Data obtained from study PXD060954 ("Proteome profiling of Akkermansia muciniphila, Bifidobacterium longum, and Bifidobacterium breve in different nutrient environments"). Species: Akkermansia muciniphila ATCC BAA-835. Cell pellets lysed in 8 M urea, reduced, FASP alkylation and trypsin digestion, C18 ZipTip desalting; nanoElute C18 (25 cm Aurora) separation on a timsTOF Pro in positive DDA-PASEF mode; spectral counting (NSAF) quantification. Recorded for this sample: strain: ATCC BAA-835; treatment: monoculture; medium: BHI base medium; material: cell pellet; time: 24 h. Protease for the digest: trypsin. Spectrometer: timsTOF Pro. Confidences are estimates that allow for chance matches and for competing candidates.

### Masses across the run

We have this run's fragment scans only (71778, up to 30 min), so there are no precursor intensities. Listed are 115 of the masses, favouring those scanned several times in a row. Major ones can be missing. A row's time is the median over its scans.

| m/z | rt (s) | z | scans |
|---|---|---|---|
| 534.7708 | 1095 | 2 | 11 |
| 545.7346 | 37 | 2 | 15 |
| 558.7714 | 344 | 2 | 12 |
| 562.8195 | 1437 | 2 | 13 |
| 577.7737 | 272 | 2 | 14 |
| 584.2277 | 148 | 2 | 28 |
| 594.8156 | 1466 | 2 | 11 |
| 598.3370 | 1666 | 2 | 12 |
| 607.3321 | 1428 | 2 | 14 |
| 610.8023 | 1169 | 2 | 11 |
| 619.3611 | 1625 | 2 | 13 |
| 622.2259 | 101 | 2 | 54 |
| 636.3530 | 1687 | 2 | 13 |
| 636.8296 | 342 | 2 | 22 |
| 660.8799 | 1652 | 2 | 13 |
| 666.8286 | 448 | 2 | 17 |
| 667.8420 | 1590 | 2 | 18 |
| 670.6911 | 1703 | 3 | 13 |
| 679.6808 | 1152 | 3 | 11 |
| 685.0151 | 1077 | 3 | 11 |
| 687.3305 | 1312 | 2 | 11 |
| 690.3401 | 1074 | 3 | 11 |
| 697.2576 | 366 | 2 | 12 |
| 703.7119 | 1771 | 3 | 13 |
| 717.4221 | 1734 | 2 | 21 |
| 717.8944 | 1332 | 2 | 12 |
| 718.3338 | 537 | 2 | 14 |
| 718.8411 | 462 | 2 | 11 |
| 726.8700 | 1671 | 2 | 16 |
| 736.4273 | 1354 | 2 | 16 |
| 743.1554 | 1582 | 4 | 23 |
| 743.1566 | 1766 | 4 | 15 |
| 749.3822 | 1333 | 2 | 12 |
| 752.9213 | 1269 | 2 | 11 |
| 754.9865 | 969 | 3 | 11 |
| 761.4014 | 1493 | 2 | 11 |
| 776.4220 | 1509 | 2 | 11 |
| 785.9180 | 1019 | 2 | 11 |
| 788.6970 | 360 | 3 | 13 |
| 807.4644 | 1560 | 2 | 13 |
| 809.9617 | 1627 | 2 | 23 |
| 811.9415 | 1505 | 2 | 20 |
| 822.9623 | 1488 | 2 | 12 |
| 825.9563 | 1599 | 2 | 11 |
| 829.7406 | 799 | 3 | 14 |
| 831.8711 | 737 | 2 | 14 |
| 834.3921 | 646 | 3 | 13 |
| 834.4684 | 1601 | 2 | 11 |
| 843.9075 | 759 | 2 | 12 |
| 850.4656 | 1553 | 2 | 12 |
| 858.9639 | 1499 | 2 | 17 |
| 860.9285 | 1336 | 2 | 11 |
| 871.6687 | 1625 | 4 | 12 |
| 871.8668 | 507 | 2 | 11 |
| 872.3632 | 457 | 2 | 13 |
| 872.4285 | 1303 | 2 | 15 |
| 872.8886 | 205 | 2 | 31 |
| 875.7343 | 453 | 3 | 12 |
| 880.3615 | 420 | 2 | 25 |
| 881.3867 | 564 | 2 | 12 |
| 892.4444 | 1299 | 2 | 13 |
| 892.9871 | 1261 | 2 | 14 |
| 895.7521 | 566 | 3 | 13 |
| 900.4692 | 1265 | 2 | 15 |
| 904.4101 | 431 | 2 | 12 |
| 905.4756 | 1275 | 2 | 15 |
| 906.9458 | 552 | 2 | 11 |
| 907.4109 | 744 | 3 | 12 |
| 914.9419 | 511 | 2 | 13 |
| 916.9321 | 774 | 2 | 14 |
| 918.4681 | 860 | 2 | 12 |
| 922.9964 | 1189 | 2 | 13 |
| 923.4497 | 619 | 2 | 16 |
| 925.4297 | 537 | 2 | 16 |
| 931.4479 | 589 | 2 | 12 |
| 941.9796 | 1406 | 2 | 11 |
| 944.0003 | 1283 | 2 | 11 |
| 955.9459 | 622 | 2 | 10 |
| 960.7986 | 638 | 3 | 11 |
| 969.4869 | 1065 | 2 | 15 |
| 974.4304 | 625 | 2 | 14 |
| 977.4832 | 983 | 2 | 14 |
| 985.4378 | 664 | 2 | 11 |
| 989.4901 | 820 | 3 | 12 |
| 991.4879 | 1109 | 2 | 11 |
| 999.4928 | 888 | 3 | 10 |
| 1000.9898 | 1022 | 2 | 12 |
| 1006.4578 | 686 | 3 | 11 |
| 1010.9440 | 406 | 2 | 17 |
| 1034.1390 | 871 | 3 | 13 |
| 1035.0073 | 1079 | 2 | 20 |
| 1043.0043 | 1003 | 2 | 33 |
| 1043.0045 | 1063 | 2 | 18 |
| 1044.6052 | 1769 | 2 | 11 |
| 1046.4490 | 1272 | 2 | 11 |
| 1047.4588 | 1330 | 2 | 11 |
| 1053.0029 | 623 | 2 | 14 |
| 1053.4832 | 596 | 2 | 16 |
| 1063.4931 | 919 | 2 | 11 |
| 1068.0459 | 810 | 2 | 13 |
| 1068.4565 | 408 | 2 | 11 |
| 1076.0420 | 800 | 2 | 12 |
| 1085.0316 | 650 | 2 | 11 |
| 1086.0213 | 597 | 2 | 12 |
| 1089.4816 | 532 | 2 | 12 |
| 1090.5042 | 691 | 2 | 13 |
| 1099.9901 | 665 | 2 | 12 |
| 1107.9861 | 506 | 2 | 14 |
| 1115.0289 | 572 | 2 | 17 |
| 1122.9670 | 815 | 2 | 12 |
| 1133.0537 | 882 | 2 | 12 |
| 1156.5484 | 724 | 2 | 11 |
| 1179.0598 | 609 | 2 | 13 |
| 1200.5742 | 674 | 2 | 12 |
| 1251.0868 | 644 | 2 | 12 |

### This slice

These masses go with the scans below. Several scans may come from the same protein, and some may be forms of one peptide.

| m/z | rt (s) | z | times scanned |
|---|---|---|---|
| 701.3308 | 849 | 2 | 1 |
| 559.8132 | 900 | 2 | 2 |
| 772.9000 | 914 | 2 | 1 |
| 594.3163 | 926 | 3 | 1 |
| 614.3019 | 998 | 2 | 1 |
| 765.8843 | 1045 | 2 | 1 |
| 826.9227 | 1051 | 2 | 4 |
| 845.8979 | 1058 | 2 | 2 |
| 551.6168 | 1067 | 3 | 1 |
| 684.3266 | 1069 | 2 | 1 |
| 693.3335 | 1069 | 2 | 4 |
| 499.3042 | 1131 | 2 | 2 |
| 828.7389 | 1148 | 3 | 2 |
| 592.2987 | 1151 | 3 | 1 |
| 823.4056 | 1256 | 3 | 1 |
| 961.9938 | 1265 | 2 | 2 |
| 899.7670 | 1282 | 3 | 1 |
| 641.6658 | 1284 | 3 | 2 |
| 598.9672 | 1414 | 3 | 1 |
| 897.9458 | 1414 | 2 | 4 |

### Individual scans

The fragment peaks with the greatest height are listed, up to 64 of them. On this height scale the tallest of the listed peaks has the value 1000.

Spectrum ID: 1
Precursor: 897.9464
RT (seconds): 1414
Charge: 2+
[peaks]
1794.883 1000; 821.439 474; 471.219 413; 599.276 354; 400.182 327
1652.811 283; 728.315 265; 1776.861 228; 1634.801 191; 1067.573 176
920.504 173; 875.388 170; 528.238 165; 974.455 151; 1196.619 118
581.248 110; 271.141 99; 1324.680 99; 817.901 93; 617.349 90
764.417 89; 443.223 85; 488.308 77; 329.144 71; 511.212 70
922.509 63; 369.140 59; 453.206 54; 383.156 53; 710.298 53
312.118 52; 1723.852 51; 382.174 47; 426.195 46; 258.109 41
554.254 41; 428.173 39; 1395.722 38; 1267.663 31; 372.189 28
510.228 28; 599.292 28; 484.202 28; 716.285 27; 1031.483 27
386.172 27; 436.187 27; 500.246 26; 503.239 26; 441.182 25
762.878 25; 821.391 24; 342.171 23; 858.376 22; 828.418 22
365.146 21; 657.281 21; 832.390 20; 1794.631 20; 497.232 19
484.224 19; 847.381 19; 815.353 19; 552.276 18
Candidates:
1. AAQEAGAEFVGFEDLIK: 99%
Labelled peaks: 258.109 (QE internal), 271.141 (b3), 329.144 (AQE internal), 372.189 (a4), 382.174 (b4-H2O), 383.156 (b4-NH3), 400.182 (b4), 443.223 (a5), 453.206 (b5-H2O), 471.219 (b5), 488.308 (y4), 500.246 (a6), 510.228 (b6-H2O), 511.212 (b6-NH3), 528.238 (b6), 599.276 (b7), 617.349 (y5), 728.315 (b8), 762.878 (y14²⁺), 764.417 (y6), 817.901 (y15-H2O²⁺), 821.439 (y7), 875.388 (b9), 920.504 (y8), 974.455 (b10), 1031.483 (b11), 1067.573 (y9), 1196.619 (y10), 1267.663 (y11), 1324.680 (y12), 1395.722 (y13), 1634.801 (y15-H2O), 1652.811 (y15), 1723.852 (y16), 1794.883 (precursor)

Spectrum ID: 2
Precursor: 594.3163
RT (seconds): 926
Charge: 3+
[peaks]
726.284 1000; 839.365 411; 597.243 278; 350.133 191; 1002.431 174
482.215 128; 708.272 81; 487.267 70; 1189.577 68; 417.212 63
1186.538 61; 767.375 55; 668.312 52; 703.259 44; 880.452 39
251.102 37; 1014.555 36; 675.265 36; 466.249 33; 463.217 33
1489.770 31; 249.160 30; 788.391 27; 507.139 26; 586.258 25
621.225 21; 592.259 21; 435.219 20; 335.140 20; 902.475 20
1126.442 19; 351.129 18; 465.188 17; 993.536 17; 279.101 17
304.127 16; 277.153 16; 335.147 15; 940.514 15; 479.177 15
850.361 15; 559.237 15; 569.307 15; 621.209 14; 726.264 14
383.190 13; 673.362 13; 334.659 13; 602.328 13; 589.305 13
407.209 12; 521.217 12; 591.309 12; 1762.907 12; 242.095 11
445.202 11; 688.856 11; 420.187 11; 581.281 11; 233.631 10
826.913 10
Candidates:
1. KYNPVADIIVSDHGPR: 90%
Labelled peaks: 233.631 (y4²⁺), 334.659 (y6²⁺), 466.249 (y4), 581.281 (y5), 602.328 (b5), 668.312 (y6), 673.362 (b6), 767.375 (y7), 788.391 (b7), 826.913 (y15²⁺), 880.452 (y8), 993.536 (y9), 1014.555 (b9), 1489.770 (y14)
Probably co-isolated: ADYIEDFC[+57.0215]R, charge 2, m/z 594.75; its peaks: 335.147 (y2), 350.133 (b3), 463.217 (b4), 482.215 (y3), 592.259 (b5), 597.243 (y4), 726.284 (y5), 839.365 (y6), 1002.431 (y7)

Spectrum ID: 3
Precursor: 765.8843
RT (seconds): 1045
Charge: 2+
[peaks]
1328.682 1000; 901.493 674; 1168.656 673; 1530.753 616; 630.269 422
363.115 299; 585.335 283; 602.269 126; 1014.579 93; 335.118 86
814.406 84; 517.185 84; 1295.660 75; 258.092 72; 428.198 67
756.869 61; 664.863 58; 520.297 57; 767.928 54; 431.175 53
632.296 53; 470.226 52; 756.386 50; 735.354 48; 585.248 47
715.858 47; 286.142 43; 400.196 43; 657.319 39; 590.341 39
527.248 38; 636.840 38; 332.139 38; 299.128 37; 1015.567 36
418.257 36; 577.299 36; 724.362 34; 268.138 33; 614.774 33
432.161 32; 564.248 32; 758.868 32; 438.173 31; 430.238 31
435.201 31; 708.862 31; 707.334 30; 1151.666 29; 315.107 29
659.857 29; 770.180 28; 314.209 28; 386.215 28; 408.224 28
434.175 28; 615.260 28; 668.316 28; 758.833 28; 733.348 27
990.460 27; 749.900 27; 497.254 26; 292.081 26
Candidates:
1. AMC[+57.0215]PGLPVDTASIAK: 80%
Labelled peaks: 314.209 (y3-NH3), 335.118 (a3), 363.115 (b3), 418.257 (y4), 517.185 (b5), 590.341 (y6), 630.269 (b6), 756.869 (precursor-H2O²⁺), 901.493 (y9), 1014.579 (y10), 1168.656 (y12), 1328.682 (y13), 1530.753 (precursor)

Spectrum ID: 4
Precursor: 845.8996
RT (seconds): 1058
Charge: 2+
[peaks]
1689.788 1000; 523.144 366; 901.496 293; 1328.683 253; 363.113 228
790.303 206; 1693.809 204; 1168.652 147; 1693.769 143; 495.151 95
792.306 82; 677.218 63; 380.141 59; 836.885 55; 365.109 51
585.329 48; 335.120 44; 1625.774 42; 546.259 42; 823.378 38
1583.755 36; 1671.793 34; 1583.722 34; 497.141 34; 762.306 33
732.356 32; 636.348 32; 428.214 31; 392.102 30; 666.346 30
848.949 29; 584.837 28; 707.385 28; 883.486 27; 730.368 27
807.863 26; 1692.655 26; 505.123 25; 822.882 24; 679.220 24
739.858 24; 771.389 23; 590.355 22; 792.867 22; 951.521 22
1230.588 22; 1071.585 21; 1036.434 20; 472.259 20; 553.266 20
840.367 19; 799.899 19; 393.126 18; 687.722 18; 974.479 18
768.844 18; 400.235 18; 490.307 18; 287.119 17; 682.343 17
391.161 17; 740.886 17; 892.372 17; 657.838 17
Candidates:
1. C[+57.0215]AMC[+57.0215]PGLPVDTASIAK: 90%
Labelled peaks: 335.120 (a3), 363.113 (b3), 495.151 (a4), 523.144 (b4), 590.355 (y6), 677.218 (b6), 730.368 (y14²⁺), 762.306 (a7), 790.303 (b7), 836.885 (precursor-H2O²⁺), 883.486 (y9-H2O), 901.496 (y9), 1168.652 (y12), 1328.683 (y13)

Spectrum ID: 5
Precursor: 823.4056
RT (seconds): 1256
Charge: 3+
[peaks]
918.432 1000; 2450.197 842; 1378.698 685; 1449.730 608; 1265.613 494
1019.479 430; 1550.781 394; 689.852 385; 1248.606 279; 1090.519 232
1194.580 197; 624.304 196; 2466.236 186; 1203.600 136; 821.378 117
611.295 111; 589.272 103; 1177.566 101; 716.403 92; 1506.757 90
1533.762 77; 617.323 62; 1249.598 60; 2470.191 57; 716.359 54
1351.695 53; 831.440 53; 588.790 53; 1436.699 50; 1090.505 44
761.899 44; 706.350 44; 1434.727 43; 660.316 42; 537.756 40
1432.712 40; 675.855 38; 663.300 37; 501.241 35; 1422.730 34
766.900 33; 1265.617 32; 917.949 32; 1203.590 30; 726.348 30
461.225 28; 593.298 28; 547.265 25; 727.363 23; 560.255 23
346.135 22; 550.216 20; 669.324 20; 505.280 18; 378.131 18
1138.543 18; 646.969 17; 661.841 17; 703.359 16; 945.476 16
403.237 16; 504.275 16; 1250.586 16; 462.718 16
Candidates:
1. KVQGGFVDFDTAIATPDAMTEVR: 99%
Labelled peaks: 378.131 (DFD internal), 501.241 (y9-H2O²⁺), 504.275 (y4), 547.265 (b10²⁺), 588.790 (b11-H2O²⁺), 589.272 (b11-NH3²⁺), 593.298 (y11-H2O²⁺), 624.304 (b12-H2O²⁺), 689.852 (b13²⁺), 706.350 (y6), 716.359 (b14-H2O²⁺), 716.403 (b7), 766.900 (b15-H2O²⁺), 821.378 (y7), 831.440 (b8), 918.432 (y8), 1019.479 (y9), 1090.519 (y10), 1138.543 (b22-H2O²⁺), 1177.566 (b11-NH3), 1194.580 (b11), 1203.600 (y11), 1265.617 (b12), 1378.698 (b13), 1432.712 (b14-NH3), 1449.730 (b14), 1533.762 (b15-NH3), 1550.781 (b15)

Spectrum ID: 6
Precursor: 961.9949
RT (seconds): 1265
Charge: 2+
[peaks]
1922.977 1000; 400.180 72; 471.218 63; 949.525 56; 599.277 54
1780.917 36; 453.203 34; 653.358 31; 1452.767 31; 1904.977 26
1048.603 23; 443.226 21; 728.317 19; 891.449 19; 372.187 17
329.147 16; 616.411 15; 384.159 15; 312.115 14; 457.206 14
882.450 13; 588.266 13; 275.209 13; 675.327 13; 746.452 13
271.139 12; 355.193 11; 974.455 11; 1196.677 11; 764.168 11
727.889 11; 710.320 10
Compared with scan 1, this peptide measures about 128.10 Da heavier. The peaks in common include that scan's b3, b4, b5, b7, b8 and b10. Shifted by that mass: that scan's y4 to 616.411 (y5 here), y7 to 949.525 (y8 here), y8 to 1048.603 (y9 here), y12 to 1452.767 (y13 here), y15 to 1780.917 (y16 here).
Candidates:
1. AAQEAGAEFVGFEDLIKK: 99%
Labelled peaks: 271.139 (b3), 275.209 (y2), 329.147 (AQE internal), 372.187 (a4), 400.180 (b4), 443.226 (a5), 453.203 (b5-H2O), 471.218 (b5), 599.277 (b7), 616.411 (y5), 710.320 (b8-H2O), 728.317 (b8), 882.450 (y16-NH3²⁺), 949.525 (y8), 974.455 (b10), 1048.603 (y9), 1452.767 (y13), 1780.917 (y16), 1922.977 (precursor)

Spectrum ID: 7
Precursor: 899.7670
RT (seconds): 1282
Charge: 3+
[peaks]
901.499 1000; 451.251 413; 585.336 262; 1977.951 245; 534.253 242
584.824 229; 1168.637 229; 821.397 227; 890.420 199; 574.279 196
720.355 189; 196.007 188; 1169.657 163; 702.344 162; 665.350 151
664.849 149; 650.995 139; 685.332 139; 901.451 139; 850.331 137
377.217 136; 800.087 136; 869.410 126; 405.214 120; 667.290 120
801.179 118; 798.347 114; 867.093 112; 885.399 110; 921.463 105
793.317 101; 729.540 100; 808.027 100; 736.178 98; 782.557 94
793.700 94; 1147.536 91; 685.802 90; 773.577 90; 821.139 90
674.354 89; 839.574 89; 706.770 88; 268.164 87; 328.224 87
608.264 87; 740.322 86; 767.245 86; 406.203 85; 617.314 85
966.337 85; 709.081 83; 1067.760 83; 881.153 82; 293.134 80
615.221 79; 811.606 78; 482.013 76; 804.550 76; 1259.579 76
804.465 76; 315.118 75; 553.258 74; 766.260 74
Candidates:
1. GAYIESVTVSC[+57.0215]AMC[+57.0215]PGLPVDTASIAK: 90%
Labelled peaks: 268.164 (PGL internal), 377.217 (a4), 405.214 (b4), 451.251 (y9²⁺), 534.253 (b5), 584.824 (y12²⁺), 664.849 (y13²⁺), 665.350 (y13²⁺ 13C), 702.344 (b7-H2O), 720.355 (b7), 821.397 (b8), 901.499 (y9), 1168.637 (y12), 1977.951 (y19)

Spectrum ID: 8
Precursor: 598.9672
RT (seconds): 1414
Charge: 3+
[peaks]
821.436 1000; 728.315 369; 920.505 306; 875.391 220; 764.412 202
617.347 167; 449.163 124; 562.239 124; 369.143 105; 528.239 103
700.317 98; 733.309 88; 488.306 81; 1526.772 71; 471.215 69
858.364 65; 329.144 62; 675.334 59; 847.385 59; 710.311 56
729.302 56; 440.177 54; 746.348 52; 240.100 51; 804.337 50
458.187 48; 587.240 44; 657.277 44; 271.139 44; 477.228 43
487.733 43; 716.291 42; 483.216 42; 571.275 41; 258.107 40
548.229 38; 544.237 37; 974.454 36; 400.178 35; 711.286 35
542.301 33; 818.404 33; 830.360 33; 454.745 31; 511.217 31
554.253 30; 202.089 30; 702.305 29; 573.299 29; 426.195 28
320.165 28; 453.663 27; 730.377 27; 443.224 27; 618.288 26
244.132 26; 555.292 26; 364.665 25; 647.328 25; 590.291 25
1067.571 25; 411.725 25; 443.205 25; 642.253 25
Same neutral mass as scan 1, at another charge and at about the same time. Shared peaks include scan 1's b9, b10, y4, y5, y6, y7, y8 and y9.
Candidates:
1. AAQEAGAEFVGFEDLIK: 98%
Labelled peaks: 258.107 (QE internal), 271.139 (b3), 329.144 (AQE internal), 400.178 (b4), 443.224 (a5), 449.163 (GFED internal), 471.215 (b5), 488.306 (y4), 511.217 (b6-NH3), 528.239 (b6), 590.291 (y10-NH3²⁺), 617.347 (y5), 700.317 (a8), 710.311 (b8-H2O), 711.286 (b8-NH3), 728.315 (b8), 764.412 (y6), 821.436 (y7), 847.385 (a9), 858.364 (b9-NH3), 875.391 (b9), 920.505 (y8), 974.454 (b10), 1067.571 (y9)

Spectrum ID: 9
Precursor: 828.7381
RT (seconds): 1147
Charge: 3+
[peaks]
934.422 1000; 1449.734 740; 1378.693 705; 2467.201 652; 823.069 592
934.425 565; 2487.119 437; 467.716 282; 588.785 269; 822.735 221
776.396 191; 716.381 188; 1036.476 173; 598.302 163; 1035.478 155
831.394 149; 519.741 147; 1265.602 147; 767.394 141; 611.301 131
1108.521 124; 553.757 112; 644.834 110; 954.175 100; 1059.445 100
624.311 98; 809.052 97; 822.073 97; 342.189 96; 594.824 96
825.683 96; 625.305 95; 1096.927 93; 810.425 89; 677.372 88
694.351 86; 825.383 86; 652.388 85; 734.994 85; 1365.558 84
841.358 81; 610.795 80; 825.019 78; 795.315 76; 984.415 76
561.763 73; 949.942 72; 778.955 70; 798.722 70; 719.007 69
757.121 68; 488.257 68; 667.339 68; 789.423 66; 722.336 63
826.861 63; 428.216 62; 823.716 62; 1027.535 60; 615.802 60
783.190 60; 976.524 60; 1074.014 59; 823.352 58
Relative to scan 5, this peptide measures about 16.00 Da heavier. Recurring here: scan 5's b12, b13 and b14. Moved by the same mass: scan 5's y6 to 722.336, y8 to 934.425, y9 to 1035.478.
Candidates:
1. KVQGGFVDFDTAIATPDAM[+15.9949]TEVR: 90%
Labelled peaks: 467.716 (y8²⁺), 553.757 (y10²⁺), 588.785 (b11-H2O²⁺), 624.311 (b12-H2O²⁺), 722.336 (y6), 822.735 (precursor-H2O³⁺), 823.069 (precursor-NH3³⁺), 934.425 (y8), 1035.478 (y9), 1036.476 (y19²⁺), 1265.602 (b12), 1378.693 (b13), 1449.734 (b14)

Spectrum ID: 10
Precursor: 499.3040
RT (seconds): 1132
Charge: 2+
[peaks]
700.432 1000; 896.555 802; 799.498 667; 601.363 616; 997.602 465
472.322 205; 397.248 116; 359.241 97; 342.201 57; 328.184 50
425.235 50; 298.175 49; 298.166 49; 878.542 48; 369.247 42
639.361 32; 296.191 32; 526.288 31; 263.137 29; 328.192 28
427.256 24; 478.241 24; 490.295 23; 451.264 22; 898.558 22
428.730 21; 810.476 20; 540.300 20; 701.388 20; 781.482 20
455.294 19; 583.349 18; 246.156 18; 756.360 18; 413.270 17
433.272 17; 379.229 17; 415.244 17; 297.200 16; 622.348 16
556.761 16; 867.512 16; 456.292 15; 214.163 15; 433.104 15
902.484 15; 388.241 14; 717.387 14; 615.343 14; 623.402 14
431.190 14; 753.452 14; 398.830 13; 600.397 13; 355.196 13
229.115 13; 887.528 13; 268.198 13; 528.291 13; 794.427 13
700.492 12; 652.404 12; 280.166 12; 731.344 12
Candidates:
1. TPVVELLAR: 99%
Labelled peaks: 246.156 (y2), 280.166 (b3-H2O), 298.175 (b3), 328.184 (VVE internal), 342.201 (y6-NH3²⁺), 359.241 (y3), 369.247 (a4), 379.229 (b4-H2O), 397.248 (b4), 425.235 (PVVE internal), 427.256 (ELLA internal), 455.294 (y4-NH3), 472.322 (y4), 490.295 (precursor-H2O²⁺), 526.288 (b5), 583.349 (y5-H2O), 601.363 (y5), 639.361 (b6), 700.432 (y6), 781.482 (y7-H2O), 799.498 (y7), 878.542 (y8-H2O), 896.555 (y8), 997.602 (precursor)

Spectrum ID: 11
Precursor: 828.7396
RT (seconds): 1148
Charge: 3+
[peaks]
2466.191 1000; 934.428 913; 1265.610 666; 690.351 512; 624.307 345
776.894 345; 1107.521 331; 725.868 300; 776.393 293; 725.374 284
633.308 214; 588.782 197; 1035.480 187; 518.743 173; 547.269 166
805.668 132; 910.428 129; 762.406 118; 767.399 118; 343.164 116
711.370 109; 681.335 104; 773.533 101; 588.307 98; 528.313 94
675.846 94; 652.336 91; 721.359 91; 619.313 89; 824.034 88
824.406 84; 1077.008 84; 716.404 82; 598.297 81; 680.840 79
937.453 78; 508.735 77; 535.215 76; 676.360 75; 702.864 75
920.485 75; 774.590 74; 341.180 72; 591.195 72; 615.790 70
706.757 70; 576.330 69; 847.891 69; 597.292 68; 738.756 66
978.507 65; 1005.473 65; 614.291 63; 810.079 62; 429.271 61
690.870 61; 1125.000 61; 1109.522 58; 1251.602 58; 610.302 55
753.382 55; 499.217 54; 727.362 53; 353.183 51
The same precursor as scan 9 and at about the same time. The peaks in common include that scan's b12, y8 and y9.
Candidates:
1. KVQGGFVDFDTAIATPDAM[+15.9949]TEVR: 90%
Labelled peaks: 547.269 (b10²⁺), 588.782 (b11-H2O²⁺), 610.302 (y11²⁺), 624.307 (b12-H2O²⁺), 633.308 (b12²⁺), 680.840 (b13-H2O²⁺), 681.335 (b13-NH3²⁺), 716.404 (b7), 725.374 (b14²⁺), 824.406 (b16²⁺), 934.428 (y8), 978.507 (b9), 1035.480 (y9), 1265.610 (b12)

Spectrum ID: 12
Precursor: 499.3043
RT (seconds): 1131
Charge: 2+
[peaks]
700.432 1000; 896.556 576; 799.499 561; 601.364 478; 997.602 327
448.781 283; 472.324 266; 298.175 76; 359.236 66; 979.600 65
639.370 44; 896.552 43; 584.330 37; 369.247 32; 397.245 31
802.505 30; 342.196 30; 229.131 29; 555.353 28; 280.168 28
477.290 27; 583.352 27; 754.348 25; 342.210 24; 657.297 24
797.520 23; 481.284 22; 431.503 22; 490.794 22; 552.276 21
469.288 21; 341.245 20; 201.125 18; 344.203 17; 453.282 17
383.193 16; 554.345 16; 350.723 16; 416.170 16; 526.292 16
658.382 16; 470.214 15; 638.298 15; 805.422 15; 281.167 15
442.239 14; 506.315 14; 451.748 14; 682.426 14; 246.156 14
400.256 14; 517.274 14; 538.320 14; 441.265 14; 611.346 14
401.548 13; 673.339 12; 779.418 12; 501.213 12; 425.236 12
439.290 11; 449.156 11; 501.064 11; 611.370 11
Same precursor as scan 10 and at about the same time. The peaks in common include that scan's b6, y2, y3, y4, y5, y6, y7 and y8.
Candidates:
1. TPVVELLAR: 99%
Labelled peaks: 229.131 (y2-NH3), 246.156 (y2), 280.168 (b3-H2O), 298.175 (b3), 342.210 (y3-NH3), 350.723 (y6²⁺), 359.236 (y3), 369.247 (a4), 397.245 (b4), 400.256 (y7²⁺), 425.236 (PVVE internal), 448.781 (y8²⁺), 472.324 (y4), 490.794 (precursor-NH3²⁺), 526.292 (b5), 538.320 (PVVEL internal), 583.352 (y5-H2O), 584.330 (y5-NH3), 601.364 (y5), 639.370 (b6), 682.426 (y6-H2O), 700.432 (y6), 799.499 (y7), 896.556 (y8), 997.602 (precursor)

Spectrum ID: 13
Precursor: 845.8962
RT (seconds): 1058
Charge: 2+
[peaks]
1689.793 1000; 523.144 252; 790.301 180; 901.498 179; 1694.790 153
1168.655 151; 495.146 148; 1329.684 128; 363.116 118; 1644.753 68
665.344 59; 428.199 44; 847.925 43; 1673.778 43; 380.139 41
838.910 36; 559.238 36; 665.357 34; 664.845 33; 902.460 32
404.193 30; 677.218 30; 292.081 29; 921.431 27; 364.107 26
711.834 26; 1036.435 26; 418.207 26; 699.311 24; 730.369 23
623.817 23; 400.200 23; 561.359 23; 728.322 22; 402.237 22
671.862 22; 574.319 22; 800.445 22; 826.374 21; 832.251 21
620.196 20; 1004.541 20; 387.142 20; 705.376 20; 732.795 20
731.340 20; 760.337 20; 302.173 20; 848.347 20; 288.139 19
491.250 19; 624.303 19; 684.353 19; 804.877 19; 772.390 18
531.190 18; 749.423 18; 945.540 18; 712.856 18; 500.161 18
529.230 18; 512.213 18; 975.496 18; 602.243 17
Same precursor as scan 4 and at about the same time. The peaks in common include scan 4's b3, b4, b6, b7, y9, y12 and y14²⁺.
Candidates:
1. C[+57.0215]AMC[+57.0215]PGLPVDTASIAK: 90%
Labelled peaks: 363.116 (b3), 495.146 (a4), 523.144 (b4), 620.196 (b5), 664.845 (y13²⁺), 677.218 (b6), 705.376 (y7), 730.369 (y14²⁺), 790.301 (b7), 901.498 (y9), 1168.655 (y12)

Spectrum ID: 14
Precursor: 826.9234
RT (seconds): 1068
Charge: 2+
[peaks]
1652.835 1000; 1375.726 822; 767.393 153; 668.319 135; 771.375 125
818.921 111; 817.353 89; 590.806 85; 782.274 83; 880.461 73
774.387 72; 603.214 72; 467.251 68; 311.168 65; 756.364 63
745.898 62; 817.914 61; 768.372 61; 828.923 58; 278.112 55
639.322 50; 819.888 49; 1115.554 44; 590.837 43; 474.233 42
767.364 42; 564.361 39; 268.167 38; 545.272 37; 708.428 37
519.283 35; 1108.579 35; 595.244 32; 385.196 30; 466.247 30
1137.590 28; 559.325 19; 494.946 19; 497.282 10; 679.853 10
Relative to scan 2, the neutral mass is about 128.09 Da lighter. Shared peaks include scan 2's y4, y6 and y8. Shifted by that mass: that scan's b5 to 474.233 (b4 here), b6 to 545.272 (b5 here).
Candidates:
1. YNPVADIIVSDHGPR: 99%
Labelled peaks: 268.167 (PVA internal), 278.112 (b2), 311.168 (NPV internal), 466.247 (y4), 474.233 (b4), 497.282 (y9²⁺), 545.272 (b5), 668.319 (y6), 679.853 (y13-NH3²⁺), 756.364 (b7-NH3), 767.393 (y7), 817.914 (precursor-H2O²⁺), 880.461 (y8), 1108.579 (y10), 1375.726 (y13), 1652.835 (precursor)

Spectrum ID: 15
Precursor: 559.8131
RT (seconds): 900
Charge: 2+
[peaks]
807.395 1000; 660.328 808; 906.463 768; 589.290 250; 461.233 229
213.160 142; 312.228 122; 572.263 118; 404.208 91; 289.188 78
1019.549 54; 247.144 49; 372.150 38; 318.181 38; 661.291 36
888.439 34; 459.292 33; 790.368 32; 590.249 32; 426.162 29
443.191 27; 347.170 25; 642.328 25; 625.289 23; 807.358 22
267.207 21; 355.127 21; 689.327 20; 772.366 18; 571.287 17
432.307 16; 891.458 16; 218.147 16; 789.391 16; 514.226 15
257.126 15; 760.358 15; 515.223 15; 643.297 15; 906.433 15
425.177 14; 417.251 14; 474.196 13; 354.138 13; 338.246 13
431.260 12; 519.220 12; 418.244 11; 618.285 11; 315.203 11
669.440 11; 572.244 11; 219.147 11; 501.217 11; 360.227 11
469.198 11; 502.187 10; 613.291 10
Candidates:
1. VLVFAQGDAAK: 99%
Labelled peaks: 213.160 (b2), 218.147 (y2), 219.147 (VF-CO internal), 247.144 (VF internal), 289.188 (y3), 312.228 (b3), 318.181 (VFA internal), 347.170 (FAQ internal), 360.227 (LVF internal), 372.150 (AQGD internal), 404.208 (y4), 431.260 (LVFA internal), 459.292 (b4), 461.233 (y5), 571.287 (y6-H2O), 572.263 (y6-NH3), 589.290 (y6), 642.328 (y7-H2O), 643.297 (y7-NH3), 660.328 (y7), 789.391 (y8-H2O), 790.368 (y8-NH3), 807.395 (y8), 888.439 (y9-H2O), 906.463 (y9), 1019.549 (y10)

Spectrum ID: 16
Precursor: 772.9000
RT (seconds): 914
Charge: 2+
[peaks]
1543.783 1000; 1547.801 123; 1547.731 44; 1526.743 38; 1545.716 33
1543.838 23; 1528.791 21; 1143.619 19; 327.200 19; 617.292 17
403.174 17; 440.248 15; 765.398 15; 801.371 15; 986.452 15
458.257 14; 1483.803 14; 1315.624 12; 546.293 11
Candidates:
1. C[+57.0215]GGKPQDELISAIR as its M+1 isotope: 45%
Labelled peaks: 403.174 (b4), 1543.783 (precursor)

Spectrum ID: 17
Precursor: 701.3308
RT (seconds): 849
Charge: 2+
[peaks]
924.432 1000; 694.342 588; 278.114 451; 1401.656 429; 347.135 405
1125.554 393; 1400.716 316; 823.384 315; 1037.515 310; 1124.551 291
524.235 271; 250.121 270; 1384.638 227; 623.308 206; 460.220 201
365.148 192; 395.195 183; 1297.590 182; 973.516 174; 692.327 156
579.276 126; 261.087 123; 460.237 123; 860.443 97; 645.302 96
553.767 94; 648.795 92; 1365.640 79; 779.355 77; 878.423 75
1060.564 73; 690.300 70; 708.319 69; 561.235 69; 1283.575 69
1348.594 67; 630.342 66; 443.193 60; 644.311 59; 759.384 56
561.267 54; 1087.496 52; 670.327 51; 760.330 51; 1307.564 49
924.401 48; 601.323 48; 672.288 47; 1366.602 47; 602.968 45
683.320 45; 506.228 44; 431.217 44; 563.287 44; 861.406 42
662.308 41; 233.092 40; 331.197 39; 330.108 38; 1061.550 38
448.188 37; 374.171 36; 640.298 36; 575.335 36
Candidates:
1. NYSITEAVETM[+15.9949]K: 99%
Labelled peaks: 250.121 (a2), 261.087 (b2-NH3), 278.114 (b2), 331.197 (y3-CH4SO), 347.135 (b3-H2O), 365.148 (b3), 395.195 (y3), 460.220 (b4-H2O), 460.237 (y4-CH4SO), 506.228 (y4-H2O), 524.235 (y4), 553.767 (y10-H2O²⁺), 561.267 (b5-H2O), 579.276 (b5), 623.308 (y5), 630.342 (y6-CH4SO), 644.311 (y11²⁺), 692.327 (precursor-H2O²⁺), 694.342 (y6), 708.319 (b6), 759.384 (y7-CH4SO), 779.355 (b7), 823.384 (y7), 878.423 (b8), 924.432 (y8), 973.516 (y9-CH4SO), 1037.515 (y9), 1124.551 (y10), 1125.554 (y10 13C), 1401.656 (precursor)

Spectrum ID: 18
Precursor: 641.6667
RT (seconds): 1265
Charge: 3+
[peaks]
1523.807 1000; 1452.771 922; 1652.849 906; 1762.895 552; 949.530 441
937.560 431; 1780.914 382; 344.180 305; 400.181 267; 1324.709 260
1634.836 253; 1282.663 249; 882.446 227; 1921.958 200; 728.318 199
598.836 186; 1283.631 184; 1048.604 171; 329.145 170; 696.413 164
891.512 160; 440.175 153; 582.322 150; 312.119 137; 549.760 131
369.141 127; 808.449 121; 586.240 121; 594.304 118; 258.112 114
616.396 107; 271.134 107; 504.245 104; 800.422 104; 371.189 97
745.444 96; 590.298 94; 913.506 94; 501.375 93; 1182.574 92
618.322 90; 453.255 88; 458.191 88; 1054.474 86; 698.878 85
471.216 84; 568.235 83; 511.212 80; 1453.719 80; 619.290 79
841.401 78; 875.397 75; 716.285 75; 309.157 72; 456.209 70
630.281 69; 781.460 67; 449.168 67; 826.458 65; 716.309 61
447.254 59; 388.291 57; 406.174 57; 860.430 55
Same neutral mass as scan 6, in a different charge state and at about the same time. Shared peaks include scan 6's b4, b5, b8, y5, y8, y9, y13 and y16.
Candidates:
1. AAQEAGAEFVGFEDLIKK: 99%
Labelled peaks: 329.145 (AQE internal), 388.291 (y3), 400.181 (b4), 449.168 (GFED internal), 471.216 (b5), 501.375 (y4), 511.212 (b6-NH3), 594.304 (y16³⁺), 616.396 (y5), 728.318 (b8), 745.444 (y6), 875.397 (b9), 882.446 (y16-NH3²⁺), 949.530 (y8), 1048.604 (y9), 1324.709 (y11), 1452.771 (y13), 1523.807 (y14), 1634.836 (y15-H2O), 1652.849 (y15), 1762.895 (y16-H2O), 1780.914 (y16)

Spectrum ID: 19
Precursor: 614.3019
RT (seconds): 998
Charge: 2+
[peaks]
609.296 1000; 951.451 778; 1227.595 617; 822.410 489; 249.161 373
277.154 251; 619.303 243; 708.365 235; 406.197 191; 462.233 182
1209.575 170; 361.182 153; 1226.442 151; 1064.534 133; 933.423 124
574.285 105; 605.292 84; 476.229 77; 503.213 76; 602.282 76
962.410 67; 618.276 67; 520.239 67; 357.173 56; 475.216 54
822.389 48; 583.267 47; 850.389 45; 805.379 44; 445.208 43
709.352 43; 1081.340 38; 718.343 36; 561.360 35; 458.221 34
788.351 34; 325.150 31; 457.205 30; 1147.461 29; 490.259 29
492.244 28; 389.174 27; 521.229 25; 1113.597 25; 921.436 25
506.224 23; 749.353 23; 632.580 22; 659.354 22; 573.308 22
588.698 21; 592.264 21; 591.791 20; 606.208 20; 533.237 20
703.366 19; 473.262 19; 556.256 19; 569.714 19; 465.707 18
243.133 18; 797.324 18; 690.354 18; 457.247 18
Candidates:
1. YLENVFTGER: 99%
Labelled peaks: 243.133 (LE internal), 249.161 (a2), 277.154 (b2), 357.173 (LEN internal), 361.182 (y3), 406.197 (b3), 445.208 (y4-NH3), 462.233 (y4), 476.229 (y8²⁺), 492.244 (a4), 503.213 (b4-NH3), 520.239 (b4), 602.282 (b5-NH3), 605.292 (precursor-H2O²⁺), 609.296 (y5), 619.303 (b5), 690.354 (y6-H2O), 708.365 (y6), 749.353 (b6-NH3), 805.379 (y7-NH3), 822.410 (y7), 850.389 (b7-NH3), 951.451 (y8), 1064.534 (y9), 1227.595 (precursor)

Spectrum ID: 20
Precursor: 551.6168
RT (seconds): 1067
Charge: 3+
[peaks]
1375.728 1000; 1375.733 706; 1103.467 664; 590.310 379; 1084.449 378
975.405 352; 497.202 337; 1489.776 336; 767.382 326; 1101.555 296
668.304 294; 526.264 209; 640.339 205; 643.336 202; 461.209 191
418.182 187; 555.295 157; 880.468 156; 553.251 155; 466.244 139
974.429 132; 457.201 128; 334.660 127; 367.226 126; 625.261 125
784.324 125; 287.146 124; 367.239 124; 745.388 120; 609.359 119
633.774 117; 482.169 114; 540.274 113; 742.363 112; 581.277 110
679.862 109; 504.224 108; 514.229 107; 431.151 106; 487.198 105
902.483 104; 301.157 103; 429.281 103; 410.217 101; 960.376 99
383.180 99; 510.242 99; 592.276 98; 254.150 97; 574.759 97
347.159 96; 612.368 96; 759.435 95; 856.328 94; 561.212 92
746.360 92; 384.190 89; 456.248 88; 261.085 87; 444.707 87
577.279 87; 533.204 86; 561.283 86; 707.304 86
Same neutral mass as scan 14, at another charge and at about the same time. Shared peaks include that scan's y4, y6, y7, y8 and y13.
Candidates:
1. YNPVADIIVSDHGPR: 99%
Labelled peaks: 261.085 (b2-NH3), 334.660 (y6²⁺), 384.190 (y7²⁺), 457.201 (b4-NH3), 466.244 (y4), 581.277 (y5), 590.310 (y11²⁺), 609.359 (PVADII internal), 668.304 (y6), 679.862 (y13-NH3²⁺), 745.388 (y14²⁺), 767.382 (y7), 880.468 (y8), 1375.733 (y13), 1489.776 (y14)

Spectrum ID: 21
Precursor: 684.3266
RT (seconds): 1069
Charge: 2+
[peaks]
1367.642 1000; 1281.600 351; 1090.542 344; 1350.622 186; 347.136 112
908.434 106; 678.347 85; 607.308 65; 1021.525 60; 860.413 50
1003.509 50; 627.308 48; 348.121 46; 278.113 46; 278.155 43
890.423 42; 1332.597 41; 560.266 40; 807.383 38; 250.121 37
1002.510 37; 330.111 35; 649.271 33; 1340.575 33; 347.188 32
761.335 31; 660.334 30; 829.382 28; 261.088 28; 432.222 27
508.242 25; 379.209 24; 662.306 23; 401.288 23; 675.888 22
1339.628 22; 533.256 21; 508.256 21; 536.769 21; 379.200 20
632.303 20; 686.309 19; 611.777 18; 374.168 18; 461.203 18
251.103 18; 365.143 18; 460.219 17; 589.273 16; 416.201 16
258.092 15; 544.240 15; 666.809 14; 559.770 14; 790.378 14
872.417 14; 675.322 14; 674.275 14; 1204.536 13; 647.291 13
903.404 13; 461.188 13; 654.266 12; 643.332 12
Relative to scan 17, this peptide measures about 34.01 Da lighter. Shared peaks include that scan's b2 and b3. Shifted by that mass, divided by the ion's charge: scan 17's y8 to 890.423, y9 to 1003.509, y10 to 1090.542, y11²⁺ to 627.308.
Candidates:
1. NYSIT[-18.0106]EAVETMK: 85%
Labelled peaks: 250.121 (a2), 261.088 (b2-NH3), 278.113 (b2), 278.155 (y2), 347.136 (b3-H2O), 348.121 (b3-NH3), 365.143 (b3), 379.200 (y3), 460.219 (b4-H2O), 461.203 (b4-NH3), 508.242 (y4), 536.769 (y10-H2O²⁺), 544.240 (b5-NH3), 607.308 (y5), 627.308 (y11²⁺), 660.334 (y6-H2O), 675.322 (precursor-H2O²⁺), 678.347 (y6), 761.335 (b7), 807.383 (y7), 860.413 (b8), 872.417 (y8-H2O), 890.423 (y8), 1003.509 (y9), 1090.542 (y10), 1367.642 (precursor)

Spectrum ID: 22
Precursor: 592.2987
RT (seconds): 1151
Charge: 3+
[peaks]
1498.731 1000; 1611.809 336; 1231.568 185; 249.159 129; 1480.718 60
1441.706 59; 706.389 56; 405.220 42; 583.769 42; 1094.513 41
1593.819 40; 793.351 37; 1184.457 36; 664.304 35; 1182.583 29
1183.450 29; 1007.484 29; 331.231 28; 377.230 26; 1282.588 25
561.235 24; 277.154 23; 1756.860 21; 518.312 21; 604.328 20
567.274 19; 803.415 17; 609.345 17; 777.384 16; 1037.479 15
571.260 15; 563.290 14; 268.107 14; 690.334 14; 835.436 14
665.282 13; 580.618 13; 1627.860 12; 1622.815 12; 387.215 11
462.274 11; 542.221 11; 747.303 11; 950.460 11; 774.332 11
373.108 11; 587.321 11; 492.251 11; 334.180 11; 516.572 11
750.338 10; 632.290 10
Candidates:
1. YLGPLHSGDEPFMLAK: 99%
Labelled peaks: 249.159 (a2), 277.154 (b2), 331.231 (y3), 334.180 (b3), 405.220 (GPLH internal), 462.274 (y4), 492.251 (PLHSG internal), 583.769 (b11²⁺), 609.345 (y5), 706.389 (y6), 835.436 (y7), 950.460 (y8), 1007.484 (y9), 1094.513 (y10), 1231.568 (y11), 1441.706 (y13), 1480.718 (y14-H2O), 1498.731 (y14), 1593.819 (y15-H2O), 1611.809 (y15)

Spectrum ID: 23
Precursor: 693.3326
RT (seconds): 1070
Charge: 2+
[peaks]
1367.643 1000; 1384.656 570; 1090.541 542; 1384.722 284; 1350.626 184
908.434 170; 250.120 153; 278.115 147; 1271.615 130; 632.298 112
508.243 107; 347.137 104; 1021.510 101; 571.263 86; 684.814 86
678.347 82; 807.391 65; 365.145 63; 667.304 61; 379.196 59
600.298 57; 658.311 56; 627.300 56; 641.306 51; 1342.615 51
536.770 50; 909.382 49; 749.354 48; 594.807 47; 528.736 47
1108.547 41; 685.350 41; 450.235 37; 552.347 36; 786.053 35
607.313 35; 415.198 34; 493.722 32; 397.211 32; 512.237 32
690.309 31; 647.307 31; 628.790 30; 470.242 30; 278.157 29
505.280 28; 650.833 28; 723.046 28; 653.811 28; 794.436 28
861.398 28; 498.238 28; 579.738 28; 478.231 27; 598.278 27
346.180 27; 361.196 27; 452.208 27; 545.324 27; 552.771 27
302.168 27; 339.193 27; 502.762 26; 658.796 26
Against scan 17, this peptide measures about 16.00 Da lighter. The peaks in common include scan 17's b2 and b3. Shifted by that mass: scan 17's y3 to 379.196, y4 to 508.243, y5 to 607.313, y6 to 678.347, y7 to 807.391.
Candidates:
1. NYSITEAVETMK: 99%
Labelled peaks: 250.120 (a2), 278.115 (b2), 278.157 (y2), 347.137 (b3-H2O), 361.196 (y3-H2O), 365.145 (b3), 379.196 (y3), 450.235 (a4), 478.231 (b4), 502.762 (y9-NH3²⁺), 508.243 (y4), 607.313 (y5), 627.300 (y11-H2O²⁺), 678.347 (y6), 684.814 (precursor-NH3²⁺), 690.309 (b6-H2O), 807.391 (y7), 861.398 (b8-NH3), 908.434 (y8), 1021.510 (y9), 1090.541 (y10-H2O), 1108.547 (y10), 1271.615 (y11)

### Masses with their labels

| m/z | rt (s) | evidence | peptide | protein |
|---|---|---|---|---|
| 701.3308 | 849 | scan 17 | NYSITEAVETM[+15.9949]K | rplA |
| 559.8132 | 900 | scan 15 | VLVFAQGDAAK | rplA |
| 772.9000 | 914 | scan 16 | C[+57.0215]GGKPQDELISAIR as its M+1 isotope (only a guess) | lpxK, if the peptide is right |
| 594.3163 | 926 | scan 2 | KYNPVADIIVSDHGPR | lpxK |
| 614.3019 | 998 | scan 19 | YLENVFTGER | lpxK |
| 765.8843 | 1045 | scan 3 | AMC[+57.0215]PGLPVDTASIAK (uncertain) | rplA, if the peptide is right |
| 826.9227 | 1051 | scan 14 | YNPVADIIVSDHGPR | lpxK |
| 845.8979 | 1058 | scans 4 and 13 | C[+57.0215]AMC[+57.0215]PGLPVDTASIAK | rplA |
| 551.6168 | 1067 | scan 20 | YNPVADIIVSDHGPR | lpxK |
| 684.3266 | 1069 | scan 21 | NYSIT[-18.0106]EAVETMK | rplA |
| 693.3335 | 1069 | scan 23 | NYSITEAVETMK | rplA |
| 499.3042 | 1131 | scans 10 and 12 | TPVVELLAR | lpxK |
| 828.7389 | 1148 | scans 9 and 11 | KVQGGFVDFDTAIATPDAM[+15.9949]TEVR | rplA |
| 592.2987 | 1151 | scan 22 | YLGPLHSGDEPFMLAK | lpxK |
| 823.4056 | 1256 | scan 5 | KVQGGFVDFDTAIATPDAMTEVR | rplA |
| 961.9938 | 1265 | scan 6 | AAQEAGAEFVGFEDLIKK | rplA |
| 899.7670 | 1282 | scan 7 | GAYIESVTVSC[+57.0215]AMC[+57.0215]PGLPVDTASIAK | rplA |
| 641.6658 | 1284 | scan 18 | AAQEAGAEFVGFEDLIKK | rplA |
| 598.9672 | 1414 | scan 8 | AAQEAGAEFVGFEDLIK | rplA |
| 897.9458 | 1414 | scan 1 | AAQEAGAEFVGFEDLIK | rplA |

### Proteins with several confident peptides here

- Scans 1, 4, 5, 6, 7, 8, 9, 11, 13, 15, 17, 18, 21 and 23: 7 peptides of Large ribosomal subunit protein uL1 (rplA, B2UQY5). These scans cover residues 21-32, 76-126 and 207-232 of its 233 residues. Scan 3 may belong here too.
- Scans 2, 10, 12, 14, 19, 20 and 22: 5 peptides of Tetraacyldisaccharide 4'-kinase (lpxK, B2UPD5). These scans cover residues 78-86, 135-150 and 248-273 of its 401 residues. Scan 16 may belong here too.